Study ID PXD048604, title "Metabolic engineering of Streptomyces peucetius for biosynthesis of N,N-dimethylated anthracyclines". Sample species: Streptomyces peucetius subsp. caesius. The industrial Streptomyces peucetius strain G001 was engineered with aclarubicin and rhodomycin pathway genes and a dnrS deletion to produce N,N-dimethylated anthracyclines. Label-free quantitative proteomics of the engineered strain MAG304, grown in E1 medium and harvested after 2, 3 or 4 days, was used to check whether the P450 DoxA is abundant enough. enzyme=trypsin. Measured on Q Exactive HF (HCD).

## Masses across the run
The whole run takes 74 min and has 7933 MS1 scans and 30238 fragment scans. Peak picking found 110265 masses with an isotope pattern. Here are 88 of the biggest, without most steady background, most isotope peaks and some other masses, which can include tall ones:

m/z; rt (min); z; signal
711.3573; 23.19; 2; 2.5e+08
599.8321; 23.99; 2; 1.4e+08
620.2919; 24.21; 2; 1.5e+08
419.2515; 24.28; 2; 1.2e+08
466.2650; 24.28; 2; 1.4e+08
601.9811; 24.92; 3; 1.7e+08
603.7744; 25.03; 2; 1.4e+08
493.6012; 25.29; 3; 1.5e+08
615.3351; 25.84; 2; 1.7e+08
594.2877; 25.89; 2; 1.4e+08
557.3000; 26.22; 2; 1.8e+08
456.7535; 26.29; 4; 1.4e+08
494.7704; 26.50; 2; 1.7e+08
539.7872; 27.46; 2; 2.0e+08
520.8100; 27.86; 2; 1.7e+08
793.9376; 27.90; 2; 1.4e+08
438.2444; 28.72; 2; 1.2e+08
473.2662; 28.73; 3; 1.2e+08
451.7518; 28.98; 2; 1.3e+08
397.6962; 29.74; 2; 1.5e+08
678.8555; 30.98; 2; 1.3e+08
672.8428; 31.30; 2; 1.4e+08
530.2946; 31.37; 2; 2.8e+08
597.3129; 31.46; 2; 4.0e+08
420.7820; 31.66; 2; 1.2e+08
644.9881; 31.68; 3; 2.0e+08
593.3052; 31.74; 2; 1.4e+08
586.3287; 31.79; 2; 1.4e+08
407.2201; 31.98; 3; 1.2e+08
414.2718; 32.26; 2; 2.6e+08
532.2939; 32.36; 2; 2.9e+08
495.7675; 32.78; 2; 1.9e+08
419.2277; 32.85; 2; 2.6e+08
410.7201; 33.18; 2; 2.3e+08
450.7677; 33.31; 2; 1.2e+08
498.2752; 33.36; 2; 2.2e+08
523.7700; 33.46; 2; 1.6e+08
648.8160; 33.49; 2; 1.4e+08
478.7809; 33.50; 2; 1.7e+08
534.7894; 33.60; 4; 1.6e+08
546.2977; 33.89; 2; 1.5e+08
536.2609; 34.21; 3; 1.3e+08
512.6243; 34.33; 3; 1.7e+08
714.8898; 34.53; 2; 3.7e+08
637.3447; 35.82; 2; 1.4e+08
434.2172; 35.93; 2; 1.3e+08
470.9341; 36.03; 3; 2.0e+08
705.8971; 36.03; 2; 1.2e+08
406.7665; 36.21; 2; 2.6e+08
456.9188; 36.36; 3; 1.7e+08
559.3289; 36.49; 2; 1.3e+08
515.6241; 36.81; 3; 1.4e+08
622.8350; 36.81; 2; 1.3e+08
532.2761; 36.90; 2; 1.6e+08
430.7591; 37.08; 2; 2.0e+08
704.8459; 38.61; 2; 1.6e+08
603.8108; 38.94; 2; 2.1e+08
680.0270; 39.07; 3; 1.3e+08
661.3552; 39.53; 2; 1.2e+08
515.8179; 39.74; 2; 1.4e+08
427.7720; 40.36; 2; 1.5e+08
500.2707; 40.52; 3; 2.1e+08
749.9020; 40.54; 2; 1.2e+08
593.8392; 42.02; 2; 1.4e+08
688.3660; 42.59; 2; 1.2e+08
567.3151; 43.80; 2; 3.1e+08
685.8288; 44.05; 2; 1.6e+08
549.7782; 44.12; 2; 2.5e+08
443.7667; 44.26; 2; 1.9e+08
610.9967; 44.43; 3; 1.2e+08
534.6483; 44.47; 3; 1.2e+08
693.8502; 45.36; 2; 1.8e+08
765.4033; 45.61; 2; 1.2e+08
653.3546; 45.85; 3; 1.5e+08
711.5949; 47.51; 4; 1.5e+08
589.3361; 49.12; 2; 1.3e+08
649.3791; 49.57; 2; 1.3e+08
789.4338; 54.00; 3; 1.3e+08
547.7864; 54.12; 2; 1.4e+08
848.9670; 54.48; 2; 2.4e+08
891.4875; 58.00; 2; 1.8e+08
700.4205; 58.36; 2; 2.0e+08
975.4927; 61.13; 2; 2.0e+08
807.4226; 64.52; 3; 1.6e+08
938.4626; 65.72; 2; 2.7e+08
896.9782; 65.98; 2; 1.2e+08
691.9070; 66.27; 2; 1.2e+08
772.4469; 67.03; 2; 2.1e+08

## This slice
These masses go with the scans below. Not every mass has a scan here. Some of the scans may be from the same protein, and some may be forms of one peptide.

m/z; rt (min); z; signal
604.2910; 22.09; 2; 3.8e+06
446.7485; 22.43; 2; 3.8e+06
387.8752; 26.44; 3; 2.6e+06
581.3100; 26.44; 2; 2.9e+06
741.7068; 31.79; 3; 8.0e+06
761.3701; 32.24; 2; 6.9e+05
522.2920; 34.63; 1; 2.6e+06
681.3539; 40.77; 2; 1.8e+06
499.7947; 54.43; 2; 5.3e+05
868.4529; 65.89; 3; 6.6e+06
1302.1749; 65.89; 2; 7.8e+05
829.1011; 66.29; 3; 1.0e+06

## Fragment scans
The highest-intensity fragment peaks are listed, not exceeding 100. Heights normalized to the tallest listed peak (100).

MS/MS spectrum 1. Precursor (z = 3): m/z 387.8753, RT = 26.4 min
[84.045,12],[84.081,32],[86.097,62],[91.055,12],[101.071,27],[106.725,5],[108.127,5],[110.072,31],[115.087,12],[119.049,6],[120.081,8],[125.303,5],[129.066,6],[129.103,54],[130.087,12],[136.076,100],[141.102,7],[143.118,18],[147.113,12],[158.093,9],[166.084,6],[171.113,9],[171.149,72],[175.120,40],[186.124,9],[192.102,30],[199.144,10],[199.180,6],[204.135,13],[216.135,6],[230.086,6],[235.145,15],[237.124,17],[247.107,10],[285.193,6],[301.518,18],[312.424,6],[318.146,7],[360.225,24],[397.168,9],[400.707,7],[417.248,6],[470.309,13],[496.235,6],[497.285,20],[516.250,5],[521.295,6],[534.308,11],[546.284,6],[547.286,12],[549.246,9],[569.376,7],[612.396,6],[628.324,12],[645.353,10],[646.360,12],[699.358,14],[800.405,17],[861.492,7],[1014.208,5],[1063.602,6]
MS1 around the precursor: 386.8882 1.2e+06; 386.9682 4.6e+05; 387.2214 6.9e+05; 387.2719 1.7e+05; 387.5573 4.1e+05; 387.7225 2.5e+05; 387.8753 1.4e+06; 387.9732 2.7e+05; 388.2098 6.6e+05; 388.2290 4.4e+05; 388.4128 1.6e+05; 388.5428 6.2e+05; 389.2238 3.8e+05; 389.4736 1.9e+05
Fragment assignments: y1 +K at 147.113, y2 +G at 204.135, y4 +GV at 360.225, y5 +H at 497.285, y6 +M at 628.324, y7 +A at 699.358, y8 +T at 800.405, y8++ at 400.707, b2 +VV at 199.144, y1-H2O at 129.103, y1-NH3 at 130.087, y2-H2O at 186.124, y3-H2O at 285.193, a2 at 171.149, internal AMHG at 397.168, imm K-NH3 at 84.081, imm H at 110.072, imm Y at 136.076
Matches:
1. VVYTAMHGVGK [secure]

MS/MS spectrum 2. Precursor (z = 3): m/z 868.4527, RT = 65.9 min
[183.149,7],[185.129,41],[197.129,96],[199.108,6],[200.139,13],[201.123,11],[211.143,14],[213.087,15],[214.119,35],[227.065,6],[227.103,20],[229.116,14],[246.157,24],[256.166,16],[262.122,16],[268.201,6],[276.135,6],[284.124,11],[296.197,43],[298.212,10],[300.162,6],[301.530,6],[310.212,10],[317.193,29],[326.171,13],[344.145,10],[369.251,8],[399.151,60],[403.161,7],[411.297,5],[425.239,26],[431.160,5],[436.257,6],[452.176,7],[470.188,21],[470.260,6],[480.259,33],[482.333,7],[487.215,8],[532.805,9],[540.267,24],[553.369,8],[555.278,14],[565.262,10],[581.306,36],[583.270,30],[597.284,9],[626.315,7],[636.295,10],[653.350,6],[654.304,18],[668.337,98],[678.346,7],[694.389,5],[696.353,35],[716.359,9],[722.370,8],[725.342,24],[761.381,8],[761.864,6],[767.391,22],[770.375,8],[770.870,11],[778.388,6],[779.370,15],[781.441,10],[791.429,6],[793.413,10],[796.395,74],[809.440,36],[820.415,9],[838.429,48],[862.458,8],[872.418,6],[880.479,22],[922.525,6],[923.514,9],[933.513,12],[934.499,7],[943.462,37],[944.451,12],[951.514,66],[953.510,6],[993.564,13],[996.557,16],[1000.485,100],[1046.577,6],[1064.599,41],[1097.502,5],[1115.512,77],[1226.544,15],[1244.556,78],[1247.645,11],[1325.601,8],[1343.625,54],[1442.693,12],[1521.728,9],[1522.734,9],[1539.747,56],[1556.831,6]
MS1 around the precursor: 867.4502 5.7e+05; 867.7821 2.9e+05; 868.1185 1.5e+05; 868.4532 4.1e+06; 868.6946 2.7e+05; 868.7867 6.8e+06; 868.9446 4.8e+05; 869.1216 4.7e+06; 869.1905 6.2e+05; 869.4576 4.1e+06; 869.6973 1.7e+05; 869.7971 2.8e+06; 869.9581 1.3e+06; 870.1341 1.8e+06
Fragment assignments: y2 +AR at 246.157, y3 +A at 317.193, y4 +Y at 480.259, y5 +T at 581.306, y6 +S at 668.337, y7 +Q at 796.395, y8 +F at 943.462, y9 +G at 1000.485, y10 +D at 1115.512, y11 +E at 1244.556, y12 +V at 1343.625, y13 +V at 1442.693, y14 +P at 1539.747, y14++ at 770.375, b2 +LA at 185.129, b3 +A at 256.166, b7 at 654.304, b8 +A at 725.342, b9 +L at 838.429, b10 +L at 951.514, b11 +L at 1064.599, y7-H2O at 778.388, y7-NH3 at 779.370, y10-H2O at 1097.502, y11-H2O at 1226.544, y12-H2O at 1325.601, y14-H2O at 1521.728, y14-NH3++ at 761.864, b7-H2O at 636.295, b9-H2O at 820.415, b10-H2O at 933.513, a7 at 626.315, a10 at 923.514, internal LP-CO at 183.149, internal PV at 197.129, internal PE-CO at 199.108, internal VE-CO at 201.123, internal LP at 211.143, internal PE at 227.103, internal VE at 229.116, internal FQ at 276.135, internal PEG at 284.124, internal PVV at 296.197, internal ALL at 298.212, internal LPV at 310.212, internal VED at 344.145, internal PEGD at 399.151, internal ALLL at 411.297, internal PVVE at 425.239, internal PEGDA at 470.188, internal PVVED at 540.267, internal PEGDAL at 583.270, y14++ 13C at 770.870, y14-H2O 13C at 1522.734
Matches:
1. LAAPEGDALLLPVVEDGFQSTYAAR [secure]

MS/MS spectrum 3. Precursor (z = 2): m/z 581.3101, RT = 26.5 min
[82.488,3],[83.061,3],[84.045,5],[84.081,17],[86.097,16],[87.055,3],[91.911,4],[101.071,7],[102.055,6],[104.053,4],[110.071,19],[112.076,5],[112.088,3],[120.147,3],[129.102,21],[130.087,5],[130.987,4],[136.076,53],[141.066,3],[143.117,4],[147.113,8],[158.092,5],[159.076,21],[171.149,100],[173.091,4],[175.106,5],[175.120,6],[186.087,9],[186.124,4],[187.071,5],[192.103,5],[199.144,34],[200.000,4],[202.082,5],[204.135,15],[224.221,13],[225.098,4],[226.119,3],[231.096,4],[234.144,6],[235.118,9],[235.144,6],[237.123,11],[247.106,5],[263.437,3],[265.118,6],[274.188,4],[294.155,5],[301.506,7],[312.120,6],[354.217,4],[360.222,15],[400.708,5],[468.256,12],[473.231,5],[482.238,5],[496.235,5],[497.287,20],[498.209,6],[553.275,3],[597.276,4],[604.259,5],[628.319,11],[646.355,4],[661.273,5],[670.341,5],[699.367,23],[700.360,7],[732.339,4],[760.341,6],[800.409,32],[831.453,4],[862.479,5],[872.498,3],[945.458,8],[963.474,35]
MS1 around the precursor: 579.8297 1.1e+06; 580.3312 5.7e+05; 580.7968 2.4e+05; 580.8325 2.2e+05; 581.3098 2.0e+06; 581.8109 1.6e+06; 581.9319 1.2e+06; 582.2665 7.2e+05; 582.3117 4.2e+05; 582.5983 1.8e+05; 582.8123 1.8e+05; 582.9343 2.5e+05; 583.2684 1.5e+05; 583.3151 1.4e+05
Same neutral mass as scan 1, in a different charge state and at about the same time. Recurring here: scan 1's y1, y2, y4, y5, y6, y7, y8 and y8++.
Fragment assignments: y1 +K at 147.113, y2 +G at 204.135, y4 +GV at 360.222, y5 +H at 497.287, y6 +M at 628.319, y7 +A at 699.367, y8 +T at 800.409, y8++ at 400.708, y9 +Y at 963.474, y9++ at 482.238, b2 +VV at 199.144, y1-H2O at 129.102, y1-NH3 at 130.087, y2-H2O at 186.124, y9-H2O at 945.458, y9-H2O++ at 473.231, a2 at 171.149, internal TA at 173.091, internal YT-CO at 237.123, internal YT-H2O at 247.106, internal YT at 265.118, internal HGV at 294.155, imm K-NH3 at 84.081, imm M at 104.053, imm H at 110.071, imm Y at 136.076
Matches:
1. VVYTAMHGVGK [secure]

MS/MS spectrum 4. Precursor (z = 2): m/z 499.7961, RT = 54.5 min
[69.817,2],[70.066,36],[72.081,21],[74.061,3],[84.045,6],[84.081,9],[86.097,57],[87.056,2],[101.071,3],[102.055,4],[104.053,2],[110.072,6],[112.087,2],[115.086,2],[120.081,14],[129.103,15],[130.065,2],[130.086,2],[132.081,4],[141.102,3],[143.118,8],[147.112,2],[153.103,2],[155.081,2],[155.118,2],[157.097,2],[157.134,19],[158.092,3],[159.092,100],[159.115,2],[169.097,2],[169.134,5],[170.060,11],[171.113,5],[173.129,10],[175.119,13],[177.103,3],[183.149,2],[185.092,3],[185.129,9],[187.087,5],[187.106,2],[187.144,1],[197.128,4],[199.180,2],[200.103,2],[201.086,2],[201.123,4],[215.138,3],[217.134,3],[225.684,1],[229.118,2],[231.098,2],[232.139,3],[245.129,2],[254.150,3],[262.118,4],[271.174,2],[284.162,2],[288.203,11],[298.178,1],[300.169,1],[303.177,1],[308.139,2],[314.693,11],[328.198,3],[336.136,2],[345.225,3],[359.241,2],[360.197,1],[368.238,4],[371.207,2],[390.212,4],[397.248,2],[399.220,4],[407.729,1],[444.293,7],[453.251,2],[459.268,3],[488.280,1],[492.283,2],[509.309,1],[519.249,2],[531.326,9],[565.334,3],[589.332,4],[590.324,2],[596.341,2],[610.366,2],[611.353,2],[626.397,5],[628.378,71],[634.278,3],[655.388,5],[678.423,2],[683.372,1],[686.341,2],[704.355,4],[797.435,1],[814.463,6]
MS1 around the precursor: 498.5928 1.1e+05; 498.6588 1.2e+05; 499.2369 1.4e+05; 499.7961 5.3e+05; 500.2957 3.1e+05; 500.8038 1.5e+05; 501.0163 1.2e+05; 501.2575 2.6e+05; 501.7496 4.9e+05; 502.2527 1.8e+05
Fragment assignments: y1 +R at 175.119, y2 +G at 232.139, y3 +L at 345.225, y4 +V at 444.293, y5 +S at 531.326, y6 +P at 628.378, y6++ at 314.693, y7 +W at 814.463, y7++ at 407.729, b2 +AL at 185.129, b3 +W at 371.207, y1-NH3 at 158.092, y3-NH3 at 328.198, y6-H2O at 610.366, y6-NH3 at 611.353, y7-NH3 at 797.435, y7-NH3++ at 399.220, a2 at 157.134, internal LG-CO at 143.118, internal PS-CO at 157.097, internal SV-H2O at 169.097, internal LG at 171.113, internal PS at 185.092, internal SV at 187.106, internal PSV at 284.162, internal LW at 300.169, internal PSVL at 397.248, imm P at 70.066, imm V at 72.081, imm L/I at 86.097, imm R-NH3 at 112.087, imm W at 159.092
Matches:
1. ALWPSVLGR [secure]
From: MFS transporter (OGH68_06860, A0ABY6I2K4)

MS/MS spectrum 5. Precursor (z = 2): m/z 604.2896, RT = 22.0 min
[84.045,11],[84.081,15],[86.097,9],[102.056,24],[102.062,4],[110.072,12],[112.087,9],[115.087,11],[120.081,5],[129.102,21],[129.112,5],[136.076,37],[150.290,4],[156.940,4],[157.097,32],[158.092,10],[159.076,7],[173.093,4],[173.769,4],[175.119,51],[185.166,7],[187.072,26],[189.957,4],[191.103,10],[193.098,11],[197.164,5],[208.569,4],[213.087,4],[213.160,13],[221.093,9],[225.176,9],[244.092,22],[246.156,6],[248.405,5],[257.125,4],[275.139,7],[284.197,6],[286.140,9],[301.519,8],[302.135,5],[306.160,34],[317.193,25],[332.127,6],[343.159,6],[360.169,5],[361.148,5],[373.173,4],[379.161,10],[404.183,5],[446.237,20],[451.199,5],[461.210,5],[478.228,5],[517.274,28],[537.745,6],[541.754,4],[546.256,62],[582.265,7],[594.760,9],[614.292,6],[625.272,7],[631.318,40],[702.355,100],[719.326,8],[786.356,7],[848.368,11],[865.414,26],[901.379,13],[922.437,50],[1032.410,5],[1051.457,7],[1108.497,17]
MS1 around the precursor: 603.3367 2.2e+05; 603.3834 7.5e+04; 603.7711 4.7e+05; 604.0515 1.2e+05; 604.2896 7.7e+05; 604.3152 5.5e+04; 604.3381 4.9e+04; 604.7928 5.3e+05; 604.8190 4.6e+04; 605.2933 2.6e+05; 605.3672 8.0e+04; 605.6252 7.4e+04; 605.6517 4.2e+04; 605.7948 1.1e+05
Fragment assignments: y1 +R at 175.119, y2 +A at 246.156, y3 +A at 317.193, y4 +E at 446.237, y5 +A at 517.274, y6 +N at 631.318, y7 +A at 702.355, y8 +Y at 865.414, y9 +G at 922.437, y11 +GE at 1108.497, b2 +VG at 157.097, b3 +E at 286.140, b4 +G at 343.159, y1-NH3 at 158.092, y6-NH3 at 614.292, a2 at 129.102, internal GE-CO at 159.076, internal GE at 187.072, internal GY-CO at 193.098, internal GY at 221.093, internal GEG at 244.092, internal ANA at 257.125, imm E-H2O at 84.045, imm E at 102.056, imm R-NH3 at 112.087, imm R at 129.112, imm Y at 136.076
Matches:
1. VGEGYANAEAAR [secure]

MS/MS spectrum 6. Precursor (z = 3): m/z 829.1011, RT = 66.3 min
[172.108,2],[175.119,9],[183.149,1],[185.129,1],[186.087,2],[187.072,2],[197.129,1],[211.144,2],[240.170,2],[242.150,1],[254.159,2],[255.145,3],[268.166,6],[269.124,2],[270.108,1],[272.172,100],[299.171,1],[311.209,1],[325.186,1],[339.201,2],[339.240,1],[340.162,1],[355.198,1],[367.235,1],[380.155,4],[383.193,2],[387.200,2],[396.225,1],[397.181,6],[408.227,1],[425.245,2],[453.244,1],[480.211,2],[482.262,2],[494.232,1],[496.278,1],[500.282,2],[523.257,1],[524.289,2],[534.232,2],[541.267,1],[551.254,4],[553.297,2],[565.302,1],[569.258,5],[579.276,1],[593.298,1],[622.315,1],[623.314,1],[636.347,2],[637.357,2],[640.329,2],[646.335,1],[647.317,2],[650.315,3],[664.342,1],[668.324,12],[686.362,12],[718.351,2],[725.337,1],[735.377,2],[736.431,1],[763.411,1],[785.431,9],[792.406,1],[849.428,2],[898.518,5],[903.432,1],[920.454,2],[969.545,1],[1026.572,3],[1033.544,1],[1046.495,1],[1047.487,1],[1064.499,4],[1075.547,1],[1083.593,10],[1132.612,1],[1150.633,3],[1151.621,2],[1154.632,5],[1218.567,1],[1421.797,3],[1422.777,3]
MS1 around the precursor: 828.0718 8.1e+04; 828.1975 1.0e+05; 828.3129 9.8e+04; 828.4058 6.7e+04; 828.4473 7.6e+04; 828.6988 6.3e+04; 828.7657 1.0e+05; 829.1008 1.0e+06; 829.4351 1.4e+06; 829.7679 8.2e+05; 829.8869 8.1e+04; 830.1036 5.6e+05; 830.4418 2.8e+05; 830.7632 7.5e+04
Fragment assignments: y1 +R at 175.119, y2 +P at 272.172, y3 +D at 387.200, y4 +L at 500.282, y5 +W at 686.362, y6 +V at 785.431, y7 +L at 898.518, y8 +A at 969.545, y9 +G at 1026.572, y10 +G at 1083.593, y11 +A at 1154.632, y14 +PGL at 1421.797, b2 +DA at 187.072, b6 at 569.258, b7 +V at 668.324, b8 +G at 725.337, b12 at 1064.499, b14 +PG at 1218.567, y2-H2O at 254.159, y2-NH3 at 255.145, b7-H2O at 650.315, b12-H2O at 1046.495, b12-NH3 at 1047.487, a7 at 640.329, internal PL-CO at 183.149, internal LA at 185.129, internal NA at 186.087, internal PL at 211.144, internal GLA at 242.150, internal GPL at 268.166, internal PGN at 269.124, internal DGP at 270.108, internal GLAG at 299.171, internal APGL at 339.201, internal PGNA at 340.162, internal GPLV at 367.235, internal DGPL at 383.193, internal PGLAG at 396.225, internal PGLAGG at 453.244, internal PGNAPG at 494.232
Matches:
1. DADGPLVGPGNAPGLAGGALVWLDPR [secure]

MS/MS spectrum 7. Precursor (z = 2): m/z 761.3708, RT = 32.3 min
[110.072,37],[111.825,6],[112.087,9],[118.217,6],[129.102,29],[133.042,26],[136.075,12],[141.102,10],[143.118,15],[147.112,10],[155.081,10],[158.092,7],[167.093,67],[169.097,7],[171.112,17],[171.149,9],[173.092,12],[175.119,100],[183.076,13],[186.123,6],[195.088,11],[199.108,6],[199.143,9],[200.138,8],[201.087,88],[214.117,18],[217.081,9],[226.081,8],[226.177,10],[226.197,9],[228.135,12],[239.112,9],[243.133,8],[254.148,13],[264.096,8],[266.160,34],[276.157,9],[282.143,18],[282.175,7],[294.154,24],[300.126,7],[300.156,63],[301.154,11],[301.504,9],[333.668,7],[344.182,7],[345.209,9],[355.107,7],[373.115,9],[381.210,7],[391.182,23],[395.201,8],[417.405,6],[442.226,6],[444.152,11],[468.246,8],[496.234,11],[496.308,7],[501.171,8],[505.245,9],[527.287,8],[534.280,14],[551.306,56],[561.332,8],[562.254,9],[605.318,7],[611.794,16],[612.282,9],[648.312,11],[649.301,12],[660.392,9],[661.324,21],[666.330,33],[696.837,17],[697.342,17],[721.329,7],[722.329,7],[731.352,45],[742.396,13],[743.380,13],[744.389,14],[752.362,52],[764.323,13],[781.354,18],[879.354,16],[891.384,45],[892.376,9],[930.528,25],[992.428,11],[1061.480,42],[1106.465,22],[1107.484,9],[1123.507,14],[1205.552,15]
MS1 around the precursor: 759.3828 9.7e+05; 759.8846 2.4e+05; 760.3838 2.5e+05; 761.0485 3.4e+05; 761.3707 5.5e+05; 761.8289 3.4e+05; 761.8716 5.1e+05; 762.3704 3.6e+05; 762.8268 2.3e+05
Fragment assignments: y1 +R at 175.119, y4 +YGR at 551.306, y5 +D at 666.330, y6 +D at 781.354, y6++ at 391.182, y8++ +LD at 505.245, y9 +N at 1123.507, y9++ at 562.254, y10++ +V at 611.794, y11++ +V at 661.324, y12++ +A at 696.837, b2 +EA at 201.087, b3 +V at 300.156, y1-NH3 at 158.092, y4-NH3 at 534.280, y5-H2O at 648.312, y5-NH3 at 649.301, y6-NH3 at 764.323, y7-NH3 at 879.354, y8-NH3 at 992.428, y9-NH3 at 1106.465, y10-NH3 at 1205.552, b2-H2O at 183.076, b3-H2O at 282.143, b4-H2O at 381.210, b5-NH3 at 496.234, a2 at 173.092, precursor-H2O++ at 752.362, internal AV-CO at 143.118, internal AV at 171.112, internal VV-CO at 171.149, internal VN-CO at 186.123, internal VV at 199.143, internal NL-CO at 200.138, internal VN at 214.117, internal NL at 228.135, internal VNLD at 442.226, imm R-NH3 at 112.087, imm Y at 136.075, y12++ 13C at 697.342
Matches:
1. EAVVNLDDDYGRR [secure]

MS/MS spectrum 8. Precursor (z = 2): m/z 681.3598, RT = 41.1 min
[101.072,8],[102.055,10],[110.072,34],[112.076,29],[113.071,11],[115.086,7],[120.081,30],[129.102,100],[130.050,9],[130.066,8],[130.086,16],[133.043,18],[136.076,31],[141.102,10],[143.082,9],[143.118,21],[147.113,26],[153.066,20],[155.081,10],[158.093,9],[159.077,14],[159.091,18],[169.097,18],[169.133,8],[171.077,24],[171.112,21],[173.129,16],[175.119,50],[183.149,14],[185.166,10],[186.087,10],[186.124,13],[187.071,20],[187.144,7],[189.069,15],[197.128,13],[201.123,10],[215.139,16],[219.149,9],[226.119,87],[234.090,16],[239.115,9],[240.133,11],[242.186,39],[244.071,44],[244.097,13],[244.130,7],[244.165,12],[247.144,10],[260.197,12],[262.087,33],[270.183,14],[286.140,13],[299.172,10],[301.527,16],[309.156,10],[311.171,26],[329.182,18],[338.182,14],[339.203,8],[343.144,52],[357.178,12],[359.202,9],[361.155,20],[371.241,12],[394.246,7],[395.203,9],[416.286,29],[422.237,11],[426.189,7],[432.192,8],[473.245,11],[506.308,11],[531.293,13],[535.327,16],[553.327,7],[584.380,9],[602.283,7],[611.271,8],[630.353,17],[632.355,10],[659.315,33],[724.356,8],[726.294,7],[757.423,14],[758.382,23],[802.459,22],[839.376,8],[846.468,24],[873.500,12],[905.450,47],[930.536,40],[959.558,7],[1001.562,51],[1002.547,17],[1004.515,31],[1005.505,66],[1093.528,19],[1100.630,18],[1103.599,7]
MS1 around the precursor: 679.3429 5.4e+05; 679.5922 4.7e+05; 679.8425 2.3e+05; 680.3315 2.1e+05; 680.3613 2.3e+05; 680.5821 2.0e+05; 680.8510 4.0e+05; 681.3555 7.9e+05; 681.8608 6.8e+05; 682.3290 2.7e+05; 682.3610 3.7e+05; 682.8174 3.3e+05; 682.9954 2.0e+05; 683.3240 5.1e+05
Fragment assignments: y1 +K at 147.113, y2 +L at 260.197, y4 +GV at 416.286, y6 +TD at 632.355, y8 +GL at 802.459, y9 +A at 873.500, y10 +G at 930.536, y11 +A at 1001.562, y12 +V at 1100.630, b2 +C[Carbamidomethyl]T at 262.087, b3 +V at 361.155, b4 +A at 432.192, y1-H2O at 129.102, y1-NH3 at 130.086, y2-H2O at 242.186, b2-H2O at 244.071, b3-H2O at 343.144, a1 at 133.043, a2 at 234.090, internal GAG at 186.087, internal GVL at 270.183, internal VAGA at 299.172, internal TVAG at 329.182
Matches:
1. C[Carbamidomethyl]TVAGAGLTDGVLK [secure]

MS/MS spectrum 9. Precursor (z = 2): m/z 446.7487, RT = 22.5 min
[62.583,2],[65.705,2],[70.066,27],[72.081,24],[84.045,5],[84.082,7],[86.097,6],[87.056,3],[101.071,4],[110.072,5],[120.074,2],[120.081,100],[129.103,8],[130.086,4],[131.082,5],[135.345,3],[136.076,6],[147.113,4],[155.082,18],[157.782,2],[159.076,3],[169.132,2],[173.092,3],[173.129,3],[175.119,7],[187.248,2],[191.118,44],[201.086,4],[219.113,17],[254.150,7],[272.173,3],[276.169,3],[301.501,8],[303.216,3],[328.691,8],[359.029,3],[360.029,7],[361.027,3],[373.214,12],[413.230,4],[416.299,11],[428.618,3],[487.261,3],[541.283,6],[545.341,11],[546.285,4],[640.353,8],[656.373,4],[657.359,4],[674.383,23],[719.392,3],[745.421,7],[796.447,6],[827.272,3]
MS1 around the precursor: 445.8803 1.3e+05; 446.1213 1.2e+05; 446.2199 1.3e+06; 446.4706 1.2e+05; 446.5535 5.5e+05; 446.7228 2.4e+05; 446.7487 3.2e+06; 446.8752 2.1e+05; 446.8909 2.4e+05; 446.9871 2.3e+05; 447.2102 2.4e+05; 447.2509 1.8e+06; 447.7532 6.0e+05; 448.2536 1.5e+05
Fragment assignments: y1 +K at 147.113, y2 +R at 303.216, y3 +L at 416.299, y4 +E at 545.341, y5 +E at 674.383, y6 +A at 745.421, y6++ at 373.214, b2 +FA at 219.113, y1-H2O at 129.103, y1-NH3 at 130.086, y5-H2O at 656.373, y5-NH3 at 657.359, y5-H2O++ at 328.691, a2 at 191.118, internal AE-CO at 173.092, internal AE at 201.086, imm E-H2O at 84.045, imm K-NH3 at 84.082, imm L/I at 86.097, imm F at 120.081
Matches:
1. FAEELRK [secure]

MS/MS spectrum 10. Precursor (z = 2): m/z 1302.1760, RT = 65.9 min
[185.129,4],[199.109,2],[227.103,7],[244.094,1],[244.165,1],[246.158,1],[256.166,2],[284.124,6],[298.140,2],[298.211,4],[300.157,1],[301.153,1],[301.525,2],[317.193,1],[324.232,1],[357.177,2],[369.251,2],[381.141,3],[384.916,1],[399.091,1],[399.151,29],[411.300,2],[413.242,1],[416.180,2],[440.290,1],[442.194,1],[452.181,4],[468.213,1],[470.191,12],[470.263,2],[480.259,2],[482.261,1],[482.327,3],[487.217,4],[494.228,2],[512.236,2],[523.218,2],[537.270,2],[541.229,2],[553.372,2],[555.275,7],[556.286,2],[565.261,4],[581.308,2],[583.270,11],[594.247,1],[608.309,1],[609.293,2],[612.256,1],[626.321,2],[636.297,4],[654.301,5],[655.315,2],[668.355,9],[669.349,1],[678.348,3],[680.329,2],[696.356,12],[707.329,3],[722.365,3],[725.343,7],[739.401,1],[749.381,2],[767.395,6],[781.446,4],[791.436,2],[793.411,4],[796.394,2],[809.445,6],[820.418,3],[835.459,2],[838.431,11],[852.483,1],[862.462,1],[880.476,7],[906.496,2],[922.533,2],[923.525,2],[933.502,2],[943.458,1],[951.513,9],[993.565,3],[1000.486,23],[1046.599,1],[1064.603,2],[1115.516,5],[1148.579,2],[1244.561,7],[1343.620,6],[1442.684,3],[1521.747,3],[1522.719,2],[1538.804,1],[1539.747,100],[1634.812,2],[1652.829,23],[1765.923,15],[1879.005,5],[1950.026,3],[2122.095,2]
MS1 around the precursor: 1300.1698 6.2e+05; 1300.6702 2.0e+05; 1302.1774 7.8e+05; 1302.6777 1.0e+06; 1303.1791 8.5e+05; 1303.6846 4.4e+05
Same neutral mass as scan 2, in a different charge state and at about the same time. Recurring here: scan 2's y7, y8, y9, y10, y11, y12, y13 and y14.
Fragment assignments: y2 +AR at 246.158, y3 +A at 317.193, y4 +Y at 480.259, y5 +T at 581.308, y7 +QS at 796.394, y8 +F at 943.458, y9 +G at 1000.486, y10 +D at 1115.516, y11 +E at 1244.561, y12 +V at 1343.620, y13 +V at 1442.684, y14 +P at 1539.747, y15 +L at 1652.829, y16 +L at 1765.923, y17 +L at 1879.005, y18 +A at 1950.026, y20 +GD at 2122.095, b2 +LA at 185.129, b3 +A at 256.166, b5 +PE at 482.261, b7 +GD at 654.301, b8 +A at 725.343, b9 +L at 838.431, b10 +L at 951.513, b11 +L at 1064.603, y14-H2O at 1521.747, y14-NH3 at 1522.719, y15-H2O at 1634.812, b7-H2O at 636.297, b8-H2O at 707.329, b9-H2O at 820.418, b10-H2O at 933.502, b11-H2O at 1046.599, a10 at 923.525, internal PE-CO at 199.109, internal PE at 227.103, internal GDA at 244.094, internal PEG at 284.124, internal APE at 298.140, internal ALL at 298.211, internal DAL at 300.157, internal GDAL at 357.177, internal PEGD at 399.151, internal ALLL at 411.300, internal DALL at 413.242, internal PEGDA at 470.191, internal PEGDAL at 583.270
Matches:
1. LAAPEGDALLLPVVEDGFQSTYAAR [secure]

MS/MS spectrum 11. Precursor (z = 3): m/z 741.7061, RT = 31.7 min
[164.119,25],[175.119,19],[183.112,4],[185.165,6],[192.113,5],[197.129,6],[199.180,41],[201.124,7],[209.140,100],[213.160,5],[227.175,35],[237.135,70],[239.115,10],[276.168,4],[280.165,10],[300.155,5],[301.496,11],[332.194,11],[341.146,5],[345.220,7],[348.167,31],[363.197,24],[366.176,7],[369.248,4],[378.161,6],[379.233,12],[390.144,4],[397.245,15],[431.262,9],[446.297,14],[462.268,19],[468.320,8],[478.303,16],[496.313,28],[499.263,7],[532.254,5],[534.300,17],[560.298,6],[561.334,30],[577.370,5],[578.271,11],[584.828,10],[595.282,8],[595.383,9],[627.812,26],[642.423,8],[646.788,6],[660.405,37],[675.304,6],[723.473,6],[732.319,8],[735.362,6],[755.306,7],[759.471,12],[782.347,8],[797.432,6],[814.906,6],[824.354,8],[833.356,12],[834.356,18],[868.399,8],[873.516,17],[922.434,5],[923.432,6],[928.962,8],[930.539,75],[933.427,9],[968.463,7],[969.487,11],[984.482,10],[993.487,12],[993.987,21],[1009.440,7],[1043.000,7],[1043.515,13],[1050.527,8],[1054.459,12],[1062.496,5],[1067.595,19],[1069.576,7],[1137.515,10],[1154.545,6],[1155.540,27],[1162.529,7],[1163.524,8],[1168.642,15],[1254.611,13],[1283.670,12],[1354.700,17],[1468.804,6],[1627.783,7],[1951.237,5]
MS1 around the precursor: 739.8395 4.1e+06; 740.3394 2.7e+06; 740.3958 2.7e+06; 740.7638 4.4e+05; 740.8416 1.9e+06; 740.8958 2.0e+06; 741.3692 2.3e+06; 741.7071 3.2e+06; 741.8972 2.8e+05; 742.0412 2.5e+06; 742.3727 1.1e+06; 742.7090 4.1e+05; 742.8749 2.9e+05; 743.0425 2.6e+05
Fragment assignments: nothing assigned
Matches: not identified

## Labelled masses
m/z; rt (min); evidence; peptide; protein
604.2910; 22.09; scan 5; VGEGYANAEAAR; -
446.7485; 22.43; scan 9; FAEELRK; -
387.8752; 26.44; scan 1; VVYTAMHGVGK; -
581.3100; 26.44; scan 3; VVYTAMHGVGK; -
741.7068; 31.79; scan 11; no label; -
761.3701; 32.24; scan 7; EAVVNLDDDYGRR; -
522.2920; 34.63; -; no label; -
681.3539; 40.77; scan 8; C[Carbamidomethyl]TVAGAGLTDGVLK; -
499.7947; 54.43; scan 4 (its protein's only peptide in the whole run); ALWPSVLGR; MFS transporter (A0ABY6I2K4) (rests on one peptide)
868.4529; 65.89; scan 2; LAAPEGDALLLPVVEDGFQSTYAAR; -
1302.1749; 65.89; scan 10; LAAPEGDALLLPVVEDGFQSTYAAR; -
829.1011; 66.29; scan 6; DADGPLVGPGNAPGLAGGALVWLDPR; -